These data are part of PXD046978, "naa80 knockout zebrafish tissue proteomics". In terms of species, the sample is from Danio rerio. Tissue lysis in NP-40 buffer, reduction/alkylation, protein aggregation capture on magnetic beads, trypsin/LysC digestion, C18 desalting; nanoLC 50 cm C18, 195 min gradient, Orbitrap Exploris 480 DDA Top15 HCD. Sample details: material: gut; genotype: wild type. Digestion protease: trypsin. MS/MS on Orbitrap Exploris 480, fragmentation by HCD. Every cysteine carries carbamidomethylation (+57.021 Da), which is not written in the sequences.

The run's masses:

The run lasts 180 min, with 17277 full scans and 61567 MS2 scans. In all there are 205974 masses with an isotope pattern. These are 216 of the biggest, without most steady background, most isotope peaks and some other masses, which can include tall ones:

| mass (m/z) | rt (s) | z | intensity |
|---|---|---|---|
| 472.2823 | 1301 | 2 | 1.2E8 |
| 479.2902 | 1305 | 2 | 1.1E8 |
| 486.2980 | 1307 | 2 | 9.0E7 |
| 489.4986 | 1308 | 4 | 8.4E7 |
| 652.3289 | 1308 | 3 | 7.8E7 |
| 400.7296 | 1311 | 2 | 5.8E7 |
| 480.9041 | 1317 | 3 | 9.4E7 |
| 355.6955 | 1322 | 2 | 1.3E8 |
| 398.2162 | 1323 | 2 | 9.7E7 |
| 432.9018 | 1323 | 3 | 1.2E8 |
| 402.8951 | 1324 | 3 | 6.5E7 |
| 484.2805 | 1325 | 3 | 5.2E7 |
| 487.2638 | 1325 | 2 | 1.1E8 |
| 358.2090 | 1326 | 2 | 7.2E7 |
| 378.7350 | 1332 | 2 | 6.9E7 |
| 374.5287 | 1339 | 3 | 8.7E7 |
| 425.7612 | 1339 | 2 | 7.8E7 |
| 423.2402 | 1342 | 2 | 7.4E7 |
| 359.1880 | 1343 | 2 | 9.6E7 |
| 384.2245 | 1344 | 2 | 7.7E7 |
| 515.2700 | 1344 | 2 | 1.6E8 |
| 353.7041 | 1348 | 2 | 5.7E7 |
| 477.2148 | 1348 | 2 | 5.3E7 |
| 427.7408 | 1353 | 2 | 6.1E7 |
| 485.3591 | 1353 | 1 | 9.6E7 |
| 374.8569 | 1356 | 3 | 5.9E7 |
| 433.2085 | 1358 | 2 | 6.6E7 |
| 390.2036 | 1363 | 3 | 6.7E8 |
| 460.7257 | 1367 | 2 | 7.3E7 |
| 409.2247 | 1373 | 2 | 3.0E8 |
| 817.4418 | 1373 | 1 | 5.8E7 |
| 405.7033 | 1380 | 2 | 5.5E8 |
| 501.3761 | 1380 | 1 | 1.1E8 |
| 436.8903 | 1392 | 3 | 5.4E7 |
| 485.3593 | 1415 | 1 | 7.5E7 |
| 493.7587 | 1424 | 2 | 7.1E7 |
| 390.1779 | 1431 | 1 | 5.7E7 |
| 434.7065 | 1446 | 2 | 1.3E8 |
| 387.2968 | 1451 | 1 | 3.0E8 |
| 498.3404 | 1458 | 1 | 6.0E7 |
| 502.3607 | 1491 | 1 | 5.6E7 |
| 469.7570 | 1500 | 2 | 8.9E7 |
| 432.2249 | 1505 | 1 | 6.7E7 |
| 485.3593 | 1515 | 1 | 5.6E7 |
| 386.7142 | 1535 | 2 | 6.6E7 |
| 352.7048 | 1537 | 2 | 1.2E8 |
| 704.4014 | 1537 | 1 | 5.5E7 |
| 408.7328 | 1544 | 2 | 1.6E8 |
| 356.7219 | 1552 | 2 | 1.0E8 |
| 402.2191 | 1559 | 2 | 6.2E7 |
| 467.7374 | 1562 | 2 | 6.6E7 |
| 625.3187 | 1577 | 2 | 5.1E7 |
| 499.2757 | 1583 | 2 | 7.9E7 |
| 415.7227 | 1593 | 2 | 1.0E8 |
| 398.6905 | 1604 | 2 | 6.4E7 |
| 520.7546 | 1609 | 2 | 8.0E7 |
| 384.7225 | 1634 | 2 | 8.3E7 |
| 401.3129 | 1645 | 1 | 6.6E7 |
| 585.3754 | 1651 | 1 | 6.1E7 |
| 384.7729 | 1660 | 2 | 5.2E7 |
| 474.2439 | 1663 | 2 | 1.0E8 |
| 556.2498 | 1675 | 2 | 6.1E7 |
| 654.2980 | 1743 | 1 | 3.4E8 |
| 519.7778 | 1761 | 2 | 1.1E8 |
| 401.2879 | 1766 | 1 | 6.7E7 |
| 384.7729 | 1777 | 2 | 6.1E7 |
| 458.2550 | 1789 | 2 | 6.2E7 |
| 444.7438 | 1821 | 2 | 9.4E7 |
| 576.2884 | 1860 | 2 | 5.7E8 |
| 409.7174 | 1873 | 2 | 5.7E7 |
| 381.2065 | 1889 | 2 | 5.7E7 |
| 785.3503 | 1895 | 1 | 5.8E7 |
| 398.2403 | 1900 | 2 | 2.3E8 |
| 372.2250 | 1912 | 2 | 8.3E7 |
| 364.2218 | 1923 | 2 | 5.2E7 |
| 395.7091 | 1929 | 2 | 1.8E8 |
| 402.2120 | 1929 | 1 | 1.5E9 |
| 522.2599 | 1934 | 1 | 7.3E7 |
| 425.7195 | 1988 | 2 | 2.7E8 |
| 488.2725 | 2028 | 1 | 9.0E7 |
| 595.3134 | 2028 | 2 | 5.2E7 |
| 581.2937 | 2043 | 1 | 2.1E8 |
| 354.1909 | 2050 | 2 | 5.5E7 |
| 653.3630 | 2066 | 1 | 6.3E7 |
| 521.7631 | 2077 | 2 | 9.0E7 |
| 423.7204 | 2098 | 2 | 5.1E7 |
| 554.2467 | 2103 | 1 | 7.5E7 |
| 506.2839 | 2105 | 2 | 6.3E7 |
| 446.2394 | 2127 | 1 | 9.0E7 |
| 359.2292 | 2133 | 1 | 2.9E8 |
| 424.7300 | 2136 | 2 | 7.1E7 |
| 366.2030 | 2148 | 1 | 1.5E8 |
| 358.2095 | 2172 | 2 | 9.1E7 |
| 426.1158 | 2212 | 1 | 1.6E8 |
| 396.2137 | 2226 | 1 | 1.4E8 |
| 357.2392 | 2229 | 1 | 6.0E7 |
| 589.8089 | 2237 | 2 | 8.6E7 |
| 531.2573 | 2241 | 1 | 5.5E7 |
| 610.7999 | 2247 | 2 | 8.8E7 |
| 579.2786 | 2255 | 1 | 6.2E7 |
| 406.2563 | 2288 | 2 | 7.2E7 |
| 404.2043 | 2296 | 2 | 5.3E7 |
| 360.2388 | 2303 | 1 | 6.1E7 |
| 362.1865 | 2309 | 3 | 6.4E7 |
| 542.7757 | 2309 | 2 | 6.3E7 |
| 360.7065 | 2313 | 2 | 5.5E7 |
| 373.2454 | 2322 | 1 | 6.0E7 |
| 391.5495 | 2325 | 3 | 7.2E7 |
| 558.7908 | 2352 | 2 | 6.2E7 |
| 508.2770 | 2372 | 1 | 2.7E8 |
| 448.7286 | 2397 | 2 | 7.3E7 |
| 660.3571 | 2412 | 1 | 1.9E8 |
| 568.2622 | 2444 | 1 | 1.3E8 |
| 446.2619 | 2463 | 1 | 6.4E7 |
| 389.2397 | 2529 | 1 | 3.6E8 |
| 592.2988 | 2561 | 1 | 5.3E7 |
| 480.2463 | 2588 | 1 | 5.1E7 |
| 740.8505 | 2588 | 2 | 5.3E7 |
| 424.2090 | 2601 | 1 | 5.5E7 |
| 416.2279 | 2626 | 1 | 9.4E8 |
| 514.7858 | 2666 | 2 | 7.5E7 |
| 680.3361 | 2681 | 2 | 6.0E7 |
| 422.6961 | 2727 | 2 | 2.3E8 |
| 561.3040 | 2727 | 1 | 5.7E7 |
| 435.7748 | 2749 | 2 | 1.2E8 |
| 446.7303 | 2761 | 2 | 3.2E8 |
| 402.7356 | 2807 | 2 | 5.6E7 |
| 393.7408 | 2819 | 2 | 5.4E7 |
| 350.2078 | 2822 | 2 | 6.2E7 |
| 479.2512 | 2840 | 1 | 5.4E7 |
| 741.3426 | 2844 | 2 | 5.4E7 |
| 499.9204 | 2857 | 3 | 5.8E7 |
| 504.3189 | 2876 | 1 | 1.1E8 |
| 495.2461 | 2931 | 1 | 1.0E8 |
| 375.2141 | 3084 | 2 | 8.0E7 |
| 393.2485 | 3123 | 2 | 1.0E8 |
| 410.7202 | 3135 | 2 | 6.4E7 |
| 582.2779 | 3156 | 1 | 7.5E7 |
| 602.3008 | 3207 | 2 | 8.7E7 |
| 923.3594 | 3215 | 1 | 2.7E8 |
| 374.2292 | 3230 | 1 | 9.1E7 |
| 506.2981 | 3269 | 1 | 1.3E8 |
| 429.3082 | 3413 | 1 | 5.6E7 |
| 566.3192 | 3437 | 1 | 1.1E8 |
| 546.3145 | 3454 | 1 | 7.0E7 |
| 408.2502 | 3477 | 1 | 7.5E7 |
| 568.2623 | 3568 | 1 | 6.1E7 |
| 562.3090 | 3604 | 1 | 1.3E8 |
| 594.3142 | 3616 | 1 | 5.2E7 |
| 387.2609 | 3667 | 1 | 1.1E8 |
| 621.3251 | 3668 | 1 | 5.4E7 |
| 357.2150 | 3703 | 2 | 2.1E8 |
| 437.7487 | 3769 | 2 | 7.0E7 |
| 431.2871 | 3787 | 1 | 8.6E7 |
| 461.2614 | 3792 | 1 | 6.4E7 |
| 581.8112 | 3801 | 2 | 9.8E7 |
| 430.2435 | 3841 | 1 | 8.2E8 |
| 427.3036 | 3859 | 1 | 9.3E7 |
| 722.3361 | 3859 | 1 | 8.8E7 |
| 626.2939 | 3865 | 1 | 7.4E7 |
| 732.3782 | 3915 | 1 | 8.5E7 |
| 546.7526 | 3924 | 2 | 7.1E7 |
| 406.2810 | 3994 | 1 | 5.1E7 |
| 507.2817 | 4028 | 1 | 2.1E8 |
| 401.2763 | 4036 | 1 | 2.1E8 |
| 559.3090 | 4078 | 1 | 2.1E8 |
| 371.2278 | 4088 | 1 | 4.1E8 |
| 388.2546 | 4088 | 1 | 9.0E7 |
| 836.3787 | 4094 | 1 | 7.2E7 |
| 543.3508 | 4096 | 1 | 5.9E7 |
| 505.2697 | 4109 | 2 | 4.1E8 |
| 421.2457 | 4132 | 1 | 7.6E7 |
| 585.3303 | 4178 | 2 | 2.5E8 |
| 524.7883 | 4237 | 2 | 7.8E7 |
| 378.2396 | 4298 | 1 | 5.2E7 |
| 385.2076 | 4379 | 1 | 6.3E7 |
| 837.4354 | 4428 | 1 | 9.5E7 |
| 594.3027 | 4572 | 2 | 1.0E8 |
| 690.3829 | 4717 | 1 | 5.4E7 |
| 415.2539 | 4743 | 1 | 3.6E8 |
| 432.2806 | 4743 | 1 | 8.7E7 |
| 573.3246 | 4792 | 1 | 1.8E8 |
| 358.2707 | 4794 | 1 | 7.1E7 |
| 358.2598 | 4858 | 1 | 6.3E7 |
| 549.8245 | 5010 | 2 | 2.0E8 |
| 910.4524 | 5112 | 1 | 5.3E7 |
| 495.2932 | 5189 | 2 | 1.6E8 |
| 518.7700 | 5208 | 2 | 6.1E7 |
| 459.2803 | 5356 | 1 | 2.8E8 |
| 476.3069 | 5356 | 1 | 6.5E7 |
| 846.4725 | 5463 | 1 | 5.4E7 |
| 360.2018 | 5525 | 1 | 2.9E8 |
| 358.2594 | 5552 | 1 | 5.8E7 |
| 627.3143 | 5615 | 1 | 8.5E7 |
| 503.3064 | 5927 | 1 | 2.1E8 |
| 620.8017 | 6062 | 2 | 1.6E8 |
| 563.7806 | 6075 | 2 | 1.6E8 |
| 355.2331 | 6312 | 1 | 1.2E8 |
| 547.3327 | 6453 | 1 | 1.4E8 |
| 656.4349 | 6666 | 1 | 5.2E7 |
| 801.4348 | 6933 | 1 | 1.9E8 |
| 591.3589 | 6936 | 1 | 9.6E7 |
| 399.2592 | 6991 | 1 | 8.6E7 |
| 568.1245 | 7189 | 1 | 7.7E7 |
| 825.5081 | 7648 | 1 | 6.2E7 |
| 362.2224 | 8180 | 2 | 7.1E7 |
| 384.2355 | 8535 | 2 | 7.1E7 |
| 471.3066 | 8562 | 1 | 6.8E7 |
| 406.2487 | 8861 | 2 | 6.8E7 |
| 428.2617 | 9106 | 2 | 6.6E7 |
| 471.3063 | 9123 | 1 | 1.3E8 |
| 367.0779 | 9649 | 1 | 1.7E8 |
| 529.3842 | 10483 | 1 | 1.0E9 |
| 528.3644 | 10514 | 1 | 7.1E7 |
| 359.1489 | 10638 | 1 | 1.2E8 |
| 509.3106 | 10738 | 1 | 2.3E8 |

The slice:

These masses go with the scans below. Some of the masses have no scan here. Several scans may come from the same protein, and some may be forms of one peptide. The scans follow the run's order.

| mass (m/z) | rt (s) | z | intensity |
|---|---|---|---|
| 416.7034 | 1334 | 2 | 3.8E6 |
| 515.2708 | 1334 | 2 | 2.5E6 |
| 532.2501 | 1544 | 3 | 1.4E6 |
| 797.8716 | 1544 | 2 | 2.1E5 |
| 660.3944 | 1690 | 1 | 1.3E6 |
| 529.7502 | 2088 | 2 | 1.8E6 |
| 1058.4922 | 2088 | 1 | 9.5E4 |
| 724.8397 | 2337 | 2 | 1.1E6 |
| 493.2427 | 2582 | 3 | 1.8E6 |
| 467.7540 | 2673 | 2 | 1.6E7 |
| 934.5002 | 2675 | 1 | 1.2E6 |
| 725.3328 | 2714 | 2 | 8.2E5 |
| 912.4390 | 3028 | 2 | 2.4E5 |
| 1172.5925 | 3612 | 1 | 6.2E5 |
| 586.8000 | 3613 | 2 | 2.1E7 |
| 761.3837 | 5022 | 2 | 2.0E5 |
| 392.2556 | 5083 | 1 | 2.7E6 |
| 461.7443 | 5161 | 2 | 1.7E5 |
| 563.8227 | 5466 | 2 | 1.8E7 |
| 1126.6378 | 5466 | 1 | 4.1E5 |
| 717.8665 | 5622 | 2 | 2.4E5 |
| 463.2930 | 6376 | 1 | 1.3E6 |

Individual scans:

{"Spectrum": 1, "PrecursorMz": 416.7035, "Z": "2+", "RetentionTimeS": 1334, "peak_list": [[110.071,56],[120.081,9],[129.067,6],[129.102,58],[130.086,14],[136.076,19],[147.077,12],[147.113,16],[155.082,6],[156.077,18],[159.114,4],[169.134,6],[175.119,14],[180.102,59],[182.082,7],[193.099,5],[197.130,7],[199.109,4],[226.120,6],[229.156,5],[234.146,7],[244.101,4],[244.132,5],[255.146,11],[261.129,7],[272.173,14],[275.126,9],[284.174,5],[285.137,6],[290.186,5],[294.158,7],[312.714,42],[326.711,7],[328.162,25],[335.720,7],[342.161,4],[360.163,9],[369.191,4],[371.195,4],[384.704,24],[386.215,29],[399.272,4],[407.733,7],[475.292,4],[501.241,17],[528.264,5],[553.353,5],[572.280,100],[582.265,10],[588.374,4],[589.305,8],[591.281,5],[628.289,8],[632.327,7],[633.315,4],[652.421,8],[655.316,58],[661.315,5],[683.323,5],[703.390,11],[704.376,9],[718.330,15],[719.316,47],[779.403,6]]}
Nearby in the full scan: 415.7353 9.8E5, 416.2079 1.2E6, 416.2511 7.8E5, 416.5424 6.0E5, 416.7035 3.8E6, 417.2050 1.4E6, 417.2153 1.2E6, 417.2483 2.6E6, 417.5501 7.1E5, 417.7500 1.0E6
First choice: IM(+15.99)ADNPR, 99%
Source protein: Enoyl-CoA delta isomerase 1, mitochondrial (eci1, A0A8M1P1C1)
Interpreted peaks:
y1	175.12
b2-CH4SO	197.13
y2-NH3	255.15
b2	261.13
y2	272.17
y6-CH4SO 2+	328.16
y6 2+	360.16
y3-NH3	369.19
precursor-CH4SO 2+	384.70
y3	386.22
y4	501.24
y5	572.28
y6-CH4SO	655.32
y6	719.32

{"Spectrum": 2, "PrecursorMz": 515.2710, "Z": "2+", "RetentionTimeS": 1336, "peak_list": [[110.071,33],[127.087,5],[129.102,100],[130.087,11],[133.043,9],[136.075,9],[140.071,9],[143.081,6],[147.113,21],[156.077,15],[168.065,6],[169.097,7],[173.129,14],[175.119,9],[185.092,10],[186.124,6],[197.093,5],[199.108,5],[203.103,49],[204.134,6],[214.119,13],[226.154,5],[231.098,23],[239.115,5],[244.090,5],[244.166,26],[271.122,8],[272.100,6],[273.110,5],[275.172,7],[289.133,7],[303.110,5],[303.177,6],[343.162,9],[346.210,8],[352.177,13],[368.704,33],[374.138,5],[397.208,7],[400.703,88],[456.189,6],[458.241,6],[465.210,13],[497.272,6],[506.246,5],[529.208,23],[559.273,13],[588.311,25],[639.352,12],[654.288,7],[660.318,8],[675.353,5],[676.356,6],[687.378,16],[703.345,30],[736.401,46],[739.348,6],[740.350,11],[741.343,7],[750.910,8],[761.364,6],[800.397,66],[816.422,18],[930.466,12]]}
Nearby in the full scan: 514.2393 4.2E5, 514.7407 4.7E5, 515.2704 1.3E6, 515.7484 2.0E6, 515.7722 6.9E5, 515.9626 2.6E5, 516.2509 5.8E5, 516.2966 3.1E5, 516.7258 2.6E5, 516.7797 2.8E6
First choice: VNEVNQAAGK, 99%
Source protein: Spectrin alpha chain, non-erythrocytic 1 isoform X5 (sptan1, A0AC58I8T9)
Interpreted peaks:
y1-H2O	129.10
y1-NH3	130.09
y1	147.11
a2	186.12
b2-NH3	197.09
y2	204.13
b2	214.12
y3	275.17
b3	343.16
y4	346.21
y6	588.31
y7	687.38
y8	816.42
y9	930.47

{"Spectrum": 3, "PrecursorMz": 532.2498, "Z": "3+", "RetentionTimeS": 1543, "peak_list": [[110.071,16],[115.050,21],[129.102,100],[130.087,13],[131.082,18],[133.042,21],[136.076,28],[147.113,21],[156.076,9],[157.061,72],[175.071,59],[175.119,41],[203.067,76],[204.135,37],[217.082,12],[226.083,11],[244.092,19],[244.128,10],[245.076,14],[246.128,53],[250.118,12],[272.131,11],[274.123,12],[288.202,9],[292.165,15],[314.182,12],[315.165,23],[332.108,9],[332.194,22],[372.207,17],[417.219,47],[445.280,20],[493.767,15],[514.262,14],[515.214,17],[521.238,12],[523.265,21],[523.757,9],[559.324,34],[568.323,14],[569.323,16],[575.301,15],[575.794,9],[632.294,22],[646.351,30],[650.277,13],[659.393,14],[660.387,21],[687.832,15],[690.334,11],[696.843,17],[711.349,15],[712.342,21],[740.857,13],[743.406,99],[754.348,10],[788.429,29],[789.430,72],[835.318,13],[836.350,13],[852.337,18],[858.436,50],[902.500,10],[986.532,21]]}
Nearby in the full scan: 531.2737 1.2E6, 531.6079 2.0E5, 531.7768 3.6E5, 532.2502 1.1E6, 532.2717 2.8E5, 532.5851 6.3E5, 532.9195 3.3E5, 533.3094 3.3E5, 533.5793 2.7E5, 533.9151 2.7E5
First choice: SDENYKDPSNLQGK, 99%
Source protein: Spectrin alpha chain, non-erythrocytic 1 isoform X5 (sptan1, A0AC58I8T9)
Interpreted peaks:
y1-H2O	129.10
y1-NH3	130.09
imm. Y	136.08
y1	147.11
a2	175.07
b2	203.07
y2	204.14
int. DE-CO	217.08
int. EN-H2O	226.08
int. EN	244.09
int. KD	244.13
int. DE	245.08
int. YK	292.17
y3-H2O	314.18
y3-NH3	315.17
b3	332.11
y3	332.19
y7 2+	372.21
y4	445.28
y9 2+	493.77
int. NYKD	521.24
y5	559.32
y10 2+	575.30
y6	646.35
y12-H2O 2+	687.83
y12 2+	696.84
y7	743.41
y13 2+	754.35
b7-NH3	835.32
b7	852.34
y8	858.44
y9	986.53

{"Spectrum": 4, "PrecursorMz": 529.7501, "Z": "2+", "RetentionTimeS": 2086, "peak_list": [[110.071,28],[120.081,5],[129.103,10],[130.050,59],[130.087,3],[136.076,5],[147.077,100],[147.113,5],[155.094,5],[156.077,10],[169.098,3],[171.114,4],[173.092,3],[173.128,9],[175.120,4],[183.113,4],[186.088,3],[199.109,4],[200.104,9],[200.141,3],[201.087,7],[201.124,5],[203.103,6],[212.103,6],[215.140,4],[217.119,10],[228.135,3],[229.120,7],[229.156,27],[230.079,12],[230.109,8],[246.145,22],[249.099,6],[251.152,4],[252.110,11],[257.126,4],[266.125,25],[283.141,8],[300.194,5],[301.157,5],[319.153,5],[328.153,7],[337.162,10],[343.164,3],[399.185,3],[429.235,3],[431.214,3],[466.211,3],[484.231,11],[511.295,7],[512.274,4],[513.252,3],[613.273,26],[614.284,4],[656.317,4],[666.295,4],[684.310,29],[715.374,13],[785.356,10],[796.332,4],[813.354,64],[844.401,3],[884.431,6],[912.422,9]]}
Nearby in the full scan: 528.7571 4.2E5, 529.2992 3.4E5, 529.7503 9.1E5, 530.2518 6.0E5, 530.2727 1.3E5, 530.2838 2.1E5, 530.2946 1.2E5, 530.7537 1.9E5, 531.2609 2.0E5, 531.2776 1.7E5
First choice: HQAFEAEVQ, 99%
Source protein: Spectrin alpha chain, non-erythrocytic 1 isoform X5 (sptan1, A0AC58I8T9)
Interpreted peaks:
imm. H	110.07
imm. F	120.08
y1-NH3	130.05
y1	147.08
int. EA-CO	173.09
int. QA	200.10
int. EA	201.09
y2-H2O	228.14
y2-NH3	229.12
y2	246.15
b2-NH3	249.10
b2	266.13
b3-H2O	319.15
b3	337.16
b4	484.23
b5	613.27
a6	656.32
b6-H2O	666.30
b6	684.31
a7	785.36
b7-NH3	796.33
b7	813.35
a8	884.43
b8	912.42

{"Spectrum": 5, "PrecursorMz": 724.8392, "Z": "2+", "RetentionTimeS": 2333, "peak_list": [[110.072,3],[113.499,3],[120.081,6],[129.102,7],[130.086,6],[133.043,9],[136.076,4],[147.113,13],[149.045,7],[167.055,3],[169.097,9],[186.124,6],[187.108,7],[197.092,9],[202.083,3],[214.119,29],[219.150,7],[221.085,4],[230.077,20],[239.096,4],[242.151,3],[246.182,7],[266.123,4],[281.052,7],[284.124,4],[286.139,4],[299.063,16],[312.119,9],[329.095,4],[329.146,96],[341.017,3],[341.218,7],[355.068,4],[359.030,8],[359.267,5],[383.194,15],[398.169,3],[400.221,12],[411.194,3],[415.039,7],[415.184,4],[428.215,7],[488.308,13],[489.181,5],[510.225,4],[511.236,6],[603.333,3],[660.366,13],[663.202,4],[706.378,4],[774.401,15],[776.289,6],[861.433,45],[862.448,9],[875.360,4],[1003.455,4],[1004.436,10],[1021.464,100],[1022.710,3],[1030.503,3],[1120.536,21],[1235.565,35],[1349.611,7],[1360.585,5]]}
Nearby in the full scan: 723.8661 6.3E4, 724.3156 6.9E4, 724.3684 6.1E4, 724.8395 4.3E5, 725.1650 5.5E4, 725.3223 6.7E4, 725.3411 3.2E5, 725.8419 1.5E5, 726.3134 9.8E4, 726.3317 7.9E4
First choice: VNDVCSNGDELVK, 99%
Source protein: Spectrin alpha chain, non-erythrocytic 1 isoform X5 (sptan1, A0AC58I8T9)
Interpreted peaks:
y1-H2O	129.10
y1-NH3	130.09
imm. C(cam)	133.04
y1	147.11
a2	186.12
b2-NH3	197.09
int. SN	202.08
b2	214.12
int. ND	230.08
y2	246.18
b3-NH3	312.12
b3	329.15
y3	359.27
a4	400.22
b4-NH3	411.19
int. GDEL	415.18
b4	428.22
y4	488.31
int. NDVC	489.18
y9 2+	511.24
y5	603.33
y6	660.37
y7	774.40
y8	861.43
y9-H2O	1003.46
y9-NH3	1004.44
y9	1021.46
y10	1120.54
y11	1235.57
y12	1349.61

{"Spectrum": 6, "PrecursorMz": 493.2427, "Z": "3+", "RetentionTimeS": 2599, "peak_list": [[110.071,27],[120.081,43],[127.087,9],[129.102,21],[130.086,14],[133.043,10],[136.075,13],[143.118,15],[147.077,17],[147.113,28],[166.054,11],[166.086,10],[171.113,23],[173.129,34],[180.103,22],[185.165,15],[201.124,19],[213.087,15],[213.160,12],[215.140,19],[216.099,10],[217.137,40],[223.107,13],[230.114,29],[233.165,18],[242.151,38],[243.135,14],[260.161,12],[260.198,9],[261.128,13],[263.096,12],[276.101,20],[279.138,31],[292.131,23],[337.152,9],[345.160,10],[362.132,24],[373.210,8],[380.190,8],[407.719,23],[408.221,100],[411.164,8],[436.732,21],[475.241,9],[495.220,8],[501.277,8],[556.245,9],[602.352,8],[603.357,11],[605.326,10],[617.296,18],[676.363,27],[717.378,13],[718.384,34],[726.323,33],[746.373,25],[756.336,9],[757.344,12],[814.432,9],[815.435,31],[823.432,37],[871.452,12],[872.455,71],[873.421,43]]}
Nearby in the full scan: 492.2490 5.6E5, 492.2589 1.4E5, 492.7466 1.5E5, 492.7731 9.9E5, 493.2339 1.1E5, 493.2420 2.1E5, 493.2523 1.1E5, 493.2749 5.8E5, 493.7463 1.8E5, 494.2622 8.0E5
First choice: MISEGHFASETIR, 75%
Source protein: Spectrin alpha chain, non-erythrocytic 1 isoform X5 (sptan1, A0AC58I8T9), if the peptide is right
Interpreted peaks:
imm. H	110.07
imm. F	120.08
a2	217.14
y5	605.33
y11 2+	617.30
y6	676.36
y7	823.43

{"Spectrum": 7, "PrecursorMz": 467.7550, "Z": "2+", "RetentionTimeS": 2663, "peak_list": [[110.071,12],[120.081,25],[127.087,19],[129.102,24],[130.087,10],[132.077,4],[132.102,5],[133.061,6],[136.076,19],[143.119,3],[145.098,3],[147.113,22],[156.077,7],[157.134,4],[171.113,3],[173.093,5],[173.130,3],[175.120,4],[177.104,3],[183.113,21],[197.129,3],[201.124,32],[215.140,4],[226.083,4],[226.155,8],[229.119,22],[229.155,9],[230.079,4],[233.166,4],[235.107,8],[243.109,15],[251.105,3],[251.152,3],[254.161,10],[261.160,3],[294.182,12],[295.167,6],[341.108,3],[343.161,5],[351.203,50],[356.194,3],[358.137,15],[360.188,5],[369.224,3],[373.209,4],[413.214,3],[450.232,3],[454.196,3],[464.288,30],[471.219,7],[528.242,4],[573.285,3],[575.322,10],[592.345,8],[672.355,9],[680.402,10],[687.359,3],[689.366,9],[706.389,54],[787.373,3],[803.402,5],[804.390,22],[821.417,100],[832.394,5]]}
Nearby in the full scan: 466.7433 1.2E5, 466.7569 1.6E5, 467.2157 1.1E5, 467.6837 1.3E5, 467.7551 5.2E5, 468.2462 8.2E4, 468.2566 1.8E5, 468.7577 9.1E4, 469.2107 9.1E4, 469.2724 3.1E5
First choice: LDNQIGFK, 99%
Source protein: Proteasome subunit beta type-1 (psmb1, Q6DRF3)
Interpreted peaks:
imm. F	120.08
y1-H2O	129.10
y1-NH3	130.09
int. IG-CO	143.12
y1	147.11
int. IG	171.11
a2	201.12
b2	229.12
int. DN	230.08
int. NQ	243.11
y2	294.18
b3	343.16
y3	351.20
int. NQI	356.19
int. DNQ	358.14
int. NQIG	413.21
b4-NH3	454.20
y4	464.29
b4	471.22
y5-NH3	575.32
y5	592.35
y6-NH3	689.37
y6	706.39
y7-H2O	803.40
y7-NH3	804.39
y7	821.42

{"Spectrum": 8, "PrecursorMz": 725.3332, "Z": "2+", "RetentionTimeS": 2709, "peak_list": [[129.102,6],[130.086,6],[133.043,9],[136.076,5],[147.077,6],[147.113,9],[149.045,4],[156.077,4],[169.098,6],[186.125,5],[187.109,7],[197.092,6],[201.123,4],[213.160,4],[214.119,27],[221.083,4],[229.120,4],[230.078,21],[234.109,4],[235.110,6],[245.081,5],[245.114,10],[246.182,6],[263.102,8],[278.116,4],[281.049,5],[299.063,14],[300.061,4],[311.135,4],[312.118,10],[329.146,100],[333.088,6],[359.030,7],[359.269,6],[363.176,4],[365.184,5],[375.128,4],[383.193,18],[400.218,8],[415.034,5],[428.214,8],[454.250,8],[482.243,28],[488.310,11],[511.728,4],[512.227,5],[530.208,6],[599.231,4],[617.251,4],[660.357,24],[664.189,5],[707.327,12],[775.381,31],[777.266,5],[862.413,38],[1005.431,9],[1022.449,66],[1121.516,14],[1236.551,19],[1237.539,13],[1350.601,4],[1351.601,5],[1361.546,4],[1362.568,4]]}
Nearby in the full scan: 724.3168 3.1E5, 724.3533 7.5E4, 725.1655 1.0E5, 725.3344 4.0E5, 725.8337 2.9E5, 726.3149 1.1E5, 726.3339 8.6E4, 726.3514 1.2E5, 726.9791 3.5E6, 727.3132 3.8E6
Relative to scan 5, this peptide measures about 0.99 Da heavier. Shared peaks include that scan's b2, b3, b4, y1, y2, y3, y4 and y6. Shifted by that mass, divided by the ion's charge: scan 5's y7 to 775.38, y8 to 862.41, y9 to 1022.45, y9 2+ to 511.73, y10 to 1121.52.
First choice: VNDVCSN(+0.98)GDELVK, 99%
Source protein: Spectrin alpha chain, non-erythrocytic 1 isoform X5 (sptan1, A0AC58I8T9)
Interpreted peaks:
y1-H2O	129.10
y1-NH3	130.09
imm. C(cam)	133.04
y1	147.11
a2	186.13
b2-NH3	197.09
int. LV	213.16
b2	214.12
int. ND	230.08
y2	246.18
b3-H2O	311.14
b3-NH3	312.12
b3	329.15
y3	359.27
a4	400.22
b4	428.21
y4	488.31
y9 2+	511.73
y9 2+ isotope	512.23
y6	660.36
y7	775.38
y8	862.41
y9-NH3	1005.43
y9	1022.45
y10	1121.52
y11	1236.55

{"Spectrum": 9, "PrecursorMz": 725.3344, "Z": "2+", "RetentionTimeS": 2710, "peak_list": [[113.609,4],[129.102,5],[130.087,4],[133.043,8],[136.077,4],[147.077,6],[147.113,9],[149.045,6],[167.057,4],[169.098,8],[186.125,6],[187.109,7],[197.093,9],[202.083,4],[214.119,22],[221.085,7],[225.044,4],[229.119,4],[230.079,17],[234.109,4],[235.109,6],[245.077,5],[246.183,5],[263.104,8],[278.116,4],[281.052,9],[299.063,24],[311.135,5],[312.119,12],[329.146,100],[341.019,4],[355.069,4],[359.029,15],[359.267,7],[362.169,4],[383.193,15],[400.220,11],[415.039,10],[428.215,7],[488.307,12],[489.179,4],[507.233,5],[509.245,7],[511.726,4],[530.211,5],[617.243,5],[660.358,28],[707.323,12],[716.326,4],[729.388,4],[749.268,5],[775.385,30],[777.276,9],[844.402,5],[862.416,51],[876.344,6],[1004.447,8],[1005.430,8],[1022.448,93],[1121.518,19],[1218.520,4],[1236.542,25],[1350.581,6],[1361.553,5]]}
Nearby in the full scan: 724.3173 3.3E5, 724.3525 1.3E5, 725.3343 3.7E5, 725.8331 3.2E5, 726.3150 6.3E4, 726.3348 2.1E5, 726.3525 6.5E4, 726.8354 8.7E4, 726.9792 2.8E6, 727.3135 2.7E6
The same precursor as scan 8 and at about the same time. Recurring here: scan 8's y4, y6, y7, y8, y9, y9 2+, y10 and y11.
First choice: VNDVCSN(+0.98)GDELVK, 99%
Source protein: Spectrin alpha chain, non-erythrocytic 1 isoform X5 (sptan1, A0AC58I8T9)
Interpreted peaks:
y1-H2O	129.10
y1-NH3	130.09
imm. C(cam)	133.04
y1	147.11
a2	186.13
b2-NH3	197.09
int. ND-CO	202.08
b2	214.12
int. ND	230.08
int. DE	245.08
y2	246.18
b3-H2O	311.14
b3-NH3	312.12
b3	329.15
y3	359.27
a4	400.22
b4	428.22
y4	488.31
int. NDVC	489.18
y9 2+	511.73
y6	660.36
precursor-H2O 2+	716.33
y7	775.39
y8-H2O	844.40
y8	862.42
y9-NH3	1005.43
y9	1022.45
y10	1121.52
y11	1236.54
y12	1350.58

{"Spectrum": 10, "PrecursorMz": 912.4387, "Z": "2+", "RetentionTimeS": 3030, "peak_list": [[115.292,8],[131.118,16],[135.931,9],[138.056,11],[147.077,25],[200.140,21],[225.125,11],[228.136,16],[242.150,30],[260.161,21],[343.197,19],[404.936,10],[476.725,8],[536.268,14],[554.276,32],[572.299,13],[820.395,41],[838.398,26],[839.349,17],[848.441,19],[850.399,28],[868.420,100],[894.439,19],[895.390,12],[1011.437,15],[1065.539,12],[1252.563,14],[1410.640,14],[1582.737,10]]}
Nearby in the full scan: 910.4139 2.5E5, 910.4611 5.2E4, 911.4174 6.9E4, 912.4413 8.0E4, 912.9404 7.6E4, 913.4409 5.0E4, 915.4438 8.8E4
First choice: LQTATDESYKDPTNIQ, 90%
Source protein: Spectrin alpha chain, non-erythrocytic 1 isoform X5 (sptan1, A0AC58I8T9)
Interpreted peaks:
y1	147.08
b2-NH3	225.13
b2	242.15
y2	260.16
b3	343.20
y5	572.30
y9	1065.54
b11	1252.56
y12	1410.64
y14	1582.74

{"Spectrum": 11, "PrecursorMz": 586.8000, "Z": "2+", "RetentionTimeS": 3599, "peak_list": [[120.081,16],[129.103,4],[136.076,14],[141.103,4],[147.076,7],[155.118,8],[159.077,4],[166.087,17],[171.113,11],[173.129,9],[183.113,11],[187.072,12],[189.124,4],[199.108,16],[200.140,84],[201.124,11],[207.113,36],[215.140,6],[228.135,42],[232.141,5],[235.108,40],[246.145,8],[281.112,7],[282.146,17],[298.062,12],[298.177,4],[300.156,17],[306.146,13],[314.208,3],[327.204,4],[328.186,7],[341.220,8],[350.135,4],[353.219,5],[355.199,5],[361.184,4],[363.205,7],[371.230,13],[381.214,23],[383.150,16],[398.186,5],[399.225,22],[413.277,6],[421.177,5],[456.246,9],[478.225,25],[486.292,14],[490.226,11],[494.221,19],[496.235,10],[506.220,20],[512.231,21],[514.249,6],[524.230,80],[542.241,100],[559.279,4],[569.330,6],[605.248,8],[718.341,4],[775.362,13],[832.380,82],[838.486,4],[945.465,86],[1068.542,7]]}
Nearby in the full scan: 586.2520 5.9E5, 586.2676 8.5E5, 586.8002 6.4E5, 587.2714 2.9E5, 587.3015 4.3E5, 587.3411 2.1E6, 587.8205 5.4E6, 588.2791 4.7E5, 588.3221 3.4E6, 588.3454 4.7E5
First choice: NIIGGLDEEGR, 99%
Source protein: Proteasome subunit beta type-1 (psmb1, Q6DRF3)
Interpreted peaks:
a2	200.14
b2	228.14
y2	232.14
b3	341.22
y3	361.18
b4-NH3	381.21
y4	490.23
y5	605.25
y6	718.34
y7	775.36
y8	832.38
y9	945.47

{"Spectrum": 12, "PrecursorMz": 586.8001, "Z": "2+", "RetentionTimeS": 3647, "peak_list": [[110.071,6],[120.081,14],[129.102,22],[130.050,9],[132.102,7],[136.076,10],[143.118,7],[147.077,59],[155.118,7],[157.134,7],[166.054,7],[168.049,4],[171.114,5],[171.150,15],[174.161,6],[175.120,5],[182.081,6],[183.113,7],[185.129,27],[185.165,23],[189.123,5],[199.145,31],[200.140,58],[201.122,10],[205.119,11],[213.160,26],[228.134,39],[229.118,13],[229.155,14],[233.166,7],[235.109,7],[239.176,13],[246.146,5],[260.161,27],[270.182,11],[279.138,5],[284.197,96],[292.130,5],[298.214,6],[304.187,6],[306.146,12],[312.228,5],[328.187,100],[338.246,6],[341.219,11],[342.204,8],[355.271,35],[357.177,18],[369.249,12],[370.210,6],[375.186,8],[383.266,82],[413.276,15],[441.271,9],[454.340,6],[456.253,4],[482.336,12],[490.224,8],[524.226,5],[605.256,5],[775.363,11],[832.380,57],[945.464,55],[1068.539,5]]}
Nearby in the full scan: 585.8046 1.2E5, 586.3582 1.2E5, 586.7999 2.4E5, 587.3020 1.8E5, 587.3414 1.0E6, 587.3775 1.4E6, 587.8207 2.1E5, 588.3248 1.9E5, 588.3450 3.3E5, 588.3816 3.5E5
The same precursor as scan 11. Recurring here: scan 11's b2, b3, y4, y5, y7, y8 and y9.
First choice: NIIGGLDEEGR, 99%
Source protein: Proteasome subunit beta type-1 (psmb1, Q6DRF3)
Interpreted peaks:
y1	175.12
a2	200.14
b2	228.13
int. IIG	284.20
b3	341.22
y4	490.22
y5	605.26
y7	775.36
y8	832.38
y9	945.46

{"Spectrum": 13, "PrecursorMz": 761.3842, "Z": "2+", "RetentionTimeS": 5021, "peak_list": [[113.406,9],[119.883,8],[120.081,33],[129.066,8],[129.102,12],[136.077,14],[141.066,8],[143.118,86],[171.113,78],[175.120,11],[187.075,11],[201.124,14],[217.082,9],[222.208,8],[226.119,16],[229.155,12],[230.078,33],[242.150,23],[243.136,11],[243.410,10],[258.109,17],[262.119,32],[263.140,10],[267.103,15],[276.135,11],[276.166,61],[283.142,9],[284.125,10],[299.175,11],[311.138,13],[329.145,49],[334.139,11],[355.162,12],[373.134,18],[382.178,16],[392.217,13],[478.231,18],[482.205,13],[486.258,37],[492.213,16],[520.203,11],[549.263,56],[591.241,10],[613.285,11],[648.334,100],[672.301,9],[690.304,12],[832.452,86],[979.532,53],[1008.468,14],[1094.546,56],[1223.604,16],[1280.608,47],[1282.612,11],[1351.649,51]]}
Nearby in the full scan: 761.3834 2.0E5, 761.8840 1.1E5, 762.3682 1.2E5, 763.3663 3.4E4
First choice: AVAGEDFAIVASDTR, 99%
Source protein: Proteasome subunit beta type-1 (psmb1, Q6DRF3)
Interpreted peaks:
imm. F	120.08
int. AG	129.07
a2	143.12
b2	171.11
y1	175.12
int. DT	217.08
b3	242.15
int. AGE	258.11
y2	276.17
b4	299.18
int. DFA	334.14
int. AGED	373.13
y4	478.23
y5	549.26
y6	648.33
b7-H2O	672.30
b7	690.30
y8	832.45
y9	979.53
y10	1094.55
y11	1223.60
y12	1280.61
y13	1351.65

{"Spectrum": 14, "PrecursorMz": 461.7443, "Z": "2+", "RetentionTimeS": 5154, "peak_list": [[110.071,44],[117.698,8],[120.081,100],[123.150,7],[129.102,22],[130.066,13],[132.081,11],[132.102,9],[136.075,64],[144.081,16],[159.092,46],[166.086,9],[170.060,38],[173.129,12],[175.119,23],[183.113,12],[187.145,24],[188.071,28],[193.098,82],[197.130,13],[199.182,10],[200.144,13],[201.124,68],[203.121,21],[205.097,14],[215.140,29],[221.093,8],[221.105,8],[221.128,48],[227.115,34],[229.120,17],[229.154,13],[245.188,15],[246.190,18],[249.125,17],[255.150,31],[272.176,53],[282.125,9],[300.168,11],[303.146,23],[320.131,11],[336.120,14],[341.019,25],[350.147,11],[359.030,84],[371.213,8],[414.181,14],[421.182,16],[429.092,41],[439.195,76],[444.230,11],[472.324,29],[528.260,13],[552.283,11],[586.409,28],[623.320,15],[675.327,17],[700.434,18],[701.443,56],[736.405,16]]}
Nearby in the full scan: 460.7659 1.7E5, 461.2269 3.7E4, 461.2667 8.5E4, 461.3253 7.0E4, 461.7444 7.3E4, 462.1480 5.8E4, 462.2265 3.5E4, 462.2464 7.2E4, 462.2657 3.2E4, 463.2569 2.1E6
First choice: WLAIPDHA, 98%
Source protein: Enoyl-CoA delta isomerase 1, mitochondrial (eci1, A0A8M1P1C1)
Interpreted peaks:
imm. H	110.07
imm. W	159.09
y2	227.12
a2	272.18
b2	300.17
int. PDH	350.15
b3	371.21
y4-H2O	421.18
y4	439.20
y5	552.28
y6	623.32
y7	736.41

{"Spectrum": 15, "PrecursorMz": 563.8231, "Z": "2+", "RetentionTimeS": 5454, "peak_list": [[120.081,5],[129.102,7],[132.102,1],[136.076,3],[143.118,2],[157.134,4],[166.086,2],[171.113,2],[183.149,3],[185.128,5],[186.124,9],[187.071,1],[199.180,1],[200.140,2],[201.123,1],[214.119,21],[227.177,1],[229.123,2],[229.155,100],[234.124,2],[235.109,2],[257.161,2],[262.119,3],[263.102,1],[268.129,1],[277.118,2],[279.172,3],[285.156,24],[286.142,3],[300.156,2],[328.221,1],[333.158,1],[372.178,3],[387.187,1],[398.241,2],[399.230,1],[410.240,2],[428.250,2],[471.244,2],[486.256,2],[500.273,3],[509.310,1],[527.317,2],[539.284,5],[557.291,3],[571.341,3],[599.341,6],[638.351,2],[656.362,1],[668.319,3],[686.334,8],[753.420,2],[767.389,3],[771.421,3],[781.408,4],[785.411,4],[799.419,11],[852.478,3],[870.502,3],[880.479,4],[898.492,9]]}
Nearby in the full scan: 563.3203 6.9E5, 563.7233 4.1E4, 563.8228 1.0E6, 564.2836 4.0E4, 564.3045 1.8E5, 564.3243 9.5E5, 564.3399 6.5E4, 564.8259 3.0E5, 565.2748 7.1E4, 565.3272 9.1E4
First choice: EGIKEEIVPL, 99%
Source protein: Proteasome subunit beta type-1 (psmb1, Q6DRF3)
Interpreted peaks:
y1	132.10
int. GI-CO	143.12
int. GI	171.11
b2	187.07
y2	229.16
b3	300.16
y3	328.22
int. EEI	372.18
int. KEE	387.19
b4-H2O	410.24
b4	428.25
int. EEIV	471.24
int. IKEE	500.27
b5-H2O	539.28
b5	557.29
b6-H2O	668.32
b6	686.33
a7	771.42
b7-H2O	781.41
b7	799.42
b8-H2O	880.48
b8	898.49

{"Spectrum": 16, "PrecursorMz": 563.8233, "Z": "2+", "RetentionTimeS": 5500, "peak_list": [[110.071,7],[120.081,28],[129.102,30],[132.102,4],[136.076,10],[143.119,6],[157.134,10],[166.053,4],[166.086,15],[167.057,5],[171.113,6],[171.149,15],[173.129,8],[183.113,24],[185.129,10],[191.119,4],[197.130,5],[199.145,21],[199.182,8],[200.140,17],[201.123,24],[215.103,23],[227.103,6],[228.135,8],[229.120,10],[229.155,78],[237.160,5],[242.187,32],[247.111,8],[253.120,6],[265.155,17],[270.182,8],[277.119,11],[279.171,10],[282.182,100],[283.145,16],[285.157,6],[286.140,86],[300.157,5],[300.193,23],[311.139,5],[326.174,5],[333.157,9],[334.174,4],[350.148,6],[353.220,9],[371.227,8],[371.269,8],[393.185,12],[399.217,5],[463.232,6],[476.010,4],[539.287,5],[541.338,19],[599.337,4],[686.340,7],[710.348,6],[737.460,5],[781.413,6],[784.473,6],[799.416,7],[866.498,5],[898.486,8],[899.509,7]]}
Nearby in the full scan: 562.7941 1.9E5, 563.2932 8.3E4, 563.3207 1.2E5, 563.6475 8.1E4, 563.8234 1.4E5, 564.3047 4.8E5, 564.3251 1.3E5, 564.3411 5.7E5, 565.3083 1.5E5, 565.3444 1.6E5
Same precursor as scan 15. Shared peaks include scan 15's b3, b6, b7, b8, y1 and y2.
First choice: EGIKEEIVPL, 70%
Source protein: Proteasome subunit beta type-1 (psmb1, Q6DRF3), if the peptide is right
Interpreted peaks:
y1	132.10
y2	229.16
b3	300.16
b5-H2O	539.29
b6	686.34
b7-H2O	781.41
b7	799.42
b8	898.49

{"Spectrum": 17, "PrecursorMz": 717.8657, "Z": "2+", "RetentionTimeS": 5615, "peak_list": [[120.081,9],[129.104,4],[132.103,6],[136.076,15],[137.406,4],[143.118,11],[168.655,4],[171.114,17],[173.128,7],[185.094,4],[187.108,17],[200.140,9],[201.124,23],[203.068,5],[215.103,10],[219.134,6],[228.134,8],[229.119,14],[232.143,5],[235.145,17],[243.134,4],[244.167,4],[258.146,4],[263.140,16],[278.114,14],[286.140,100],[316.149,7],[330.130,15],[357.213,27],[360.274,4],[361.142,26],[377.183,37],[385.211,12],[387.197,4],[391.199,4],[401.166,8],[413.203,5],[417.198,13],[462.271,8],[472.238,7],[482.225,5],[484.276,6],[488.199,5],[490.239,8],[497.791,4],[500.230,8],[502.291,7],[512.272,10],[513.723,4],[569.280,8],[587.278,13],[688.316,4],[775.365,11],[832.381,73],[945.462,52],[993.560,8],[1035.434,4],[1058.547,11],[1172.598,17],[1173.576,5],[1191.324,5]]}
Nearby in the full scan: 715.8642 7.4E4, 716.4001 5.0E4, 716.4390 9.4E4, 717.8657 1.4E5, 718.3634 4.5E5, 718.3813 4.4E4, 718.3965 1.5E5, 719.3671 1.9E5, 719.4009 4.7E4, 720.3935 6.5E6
Compared with scan 12, this peptide measures about 262.13 Da heavier. Recurring here: scan 12's y7, y8 and y9.
First choice: VYNIIGGLDEEGR, 99%
Source protein: Proteasome subunit beta type-1 (psmb1, Q6DRF3)
Interpreted peaks:
imm. Y	136.08
int. IGG	228.13
y2	232.14
a2	235.15
b2	263.14
int. GLD	286.14
b3	377.18
int. YNI	391.20
y7	775.37
y8	832.38
y9	945.46
y10	1058.55
y11	1172.60

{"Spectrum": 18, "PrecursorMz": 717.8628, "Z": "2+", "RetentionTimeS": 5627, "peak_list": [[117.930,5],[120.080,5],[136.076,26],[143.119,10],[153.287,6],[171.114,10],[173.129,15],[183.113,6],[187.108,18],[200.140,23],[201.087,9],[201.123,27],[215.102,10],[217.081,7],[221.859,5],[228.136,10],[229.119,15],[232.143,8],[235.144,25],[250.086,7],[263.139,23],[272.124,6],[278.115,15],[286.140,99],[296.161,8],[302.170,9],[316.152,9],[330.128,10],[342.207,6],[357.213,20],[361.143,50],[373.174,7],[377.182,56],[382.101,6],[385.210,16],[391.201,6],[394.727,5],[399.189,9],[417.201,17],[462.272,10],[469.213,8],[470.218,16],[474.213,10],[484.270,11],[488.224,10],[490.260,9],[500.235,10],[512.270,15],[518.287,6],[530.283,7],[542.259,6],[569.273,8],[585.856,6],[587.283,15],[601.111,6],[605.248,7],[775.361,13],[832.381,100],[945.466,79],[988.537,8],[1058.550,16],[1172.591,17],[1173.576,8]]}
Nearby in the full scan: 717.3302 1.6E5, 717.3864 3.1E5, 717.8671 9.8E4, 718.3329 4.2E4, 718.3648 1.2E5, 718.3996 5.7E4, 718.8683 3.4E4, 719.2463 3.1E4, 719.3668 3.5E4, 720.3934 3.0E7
Same precursor as scan 17 and at about the same time. Shared peaks include scan 17's b2, b3, y2, y7, y8, y9, y10 and y11.
First choice: VYNIIGGLDEEGR, 90%
Source protein: Proteasome subunit beta type-1 (psmb1, Q6DRF3)
Interpreted peaks:
imm. Y	136.08
int. IGG	228.14
y2	232.14
a2	235.14
b2	263.14
int. GLD	286.14
b3	377.18
int. YNI	391.20
y5	605.25
y7	775.36
y8	832.38
y9	945.47
y10	1058.55
y11	1172.59

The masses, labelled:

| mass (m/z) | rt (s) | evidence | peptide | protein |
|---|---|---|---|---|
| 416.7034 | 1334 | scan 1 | IM(+15.99)ADNPR | eci1 |
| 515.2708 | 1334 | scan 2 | VNEVNQAAGK | sptan1 |
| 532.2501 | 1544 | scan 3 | SDENYKDPSNLQGK | sptan1 |
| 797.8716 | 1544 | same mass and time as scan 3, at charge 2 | SDENYKDPSNLQGK | sptan1 |
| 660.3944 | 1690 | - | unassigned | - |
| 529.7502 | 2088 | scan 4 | HQAFEAEVQ | sptan1 |
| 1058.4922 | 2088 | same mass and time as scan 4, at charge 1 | HQAFEAEVQ | sptan1 |
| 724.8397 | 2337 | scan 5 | VNDVCSNGDELVK | sptan1 |
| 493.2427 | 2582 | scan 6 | MISEGHFASETIR (uncertain) | sptan1, if the peptide is right |
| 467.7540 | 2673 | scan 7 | LDNQIGFK | psmb1 |
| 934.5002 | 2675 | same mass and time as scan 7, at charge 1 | LDNQIGFK | psmb1 |
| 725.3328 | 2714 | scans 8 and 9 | VNDVCSN(+0.98)GDELVK | sptan1 |
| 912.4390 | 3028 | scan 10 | LQTATDESYKDPTNIQ | sptan1 |
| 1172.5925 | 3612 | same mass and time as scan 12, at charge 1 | NIIGGLDEEGR | psmb1 |
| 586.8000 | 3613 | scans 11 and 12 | NIIGGLDEEGR | psmb1 |
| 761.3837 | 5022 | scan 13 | AVAGEDFAIVASDTR | psmb1 |
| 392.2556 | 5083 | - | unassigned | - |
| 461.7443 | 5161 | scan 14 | WLAIPDHA | eci1 |
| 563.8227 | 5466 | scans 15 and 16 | EGIKEEIVPL | psmb1 |
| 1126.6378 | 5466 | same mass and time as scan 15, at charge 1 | EGIKEEIVPL | psmb1 |
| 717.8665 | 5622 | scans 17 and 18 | VYNIIGGLDEEGR | psmb1 |
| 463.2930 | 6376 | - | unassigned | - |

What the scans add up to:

- Scans 1 and 14: 2 peptides of Enoyl-CoA delta isomerase 1, mitochondrial (eci1, A0A8M1P1C1). These scans cover residues 164-170 and 242-249 of its 301 residues.
- Scans 2, 3, 4, 5, 8, 9 and 10: 5 peptides of Spectrin alpha chain, non-erythrocytic 1 isoform X5 (sptan1, A0AC58I8T9). These scans cover residues 68-81, 85-93, 205-214, 1554-1569 and 1909-1921 of its 2476 residues. Scan 6 may belong here too.
- Scans 7, 11, 12, 13, 15, 17 and 18: 5 peptides of Proteasome subunit beta type-1 (psmb1, Q6DRF3). These scans cover residues 38-52, 130-142, 173-180 and 225-234 of its 237 residues. Scan 16 may belong here too.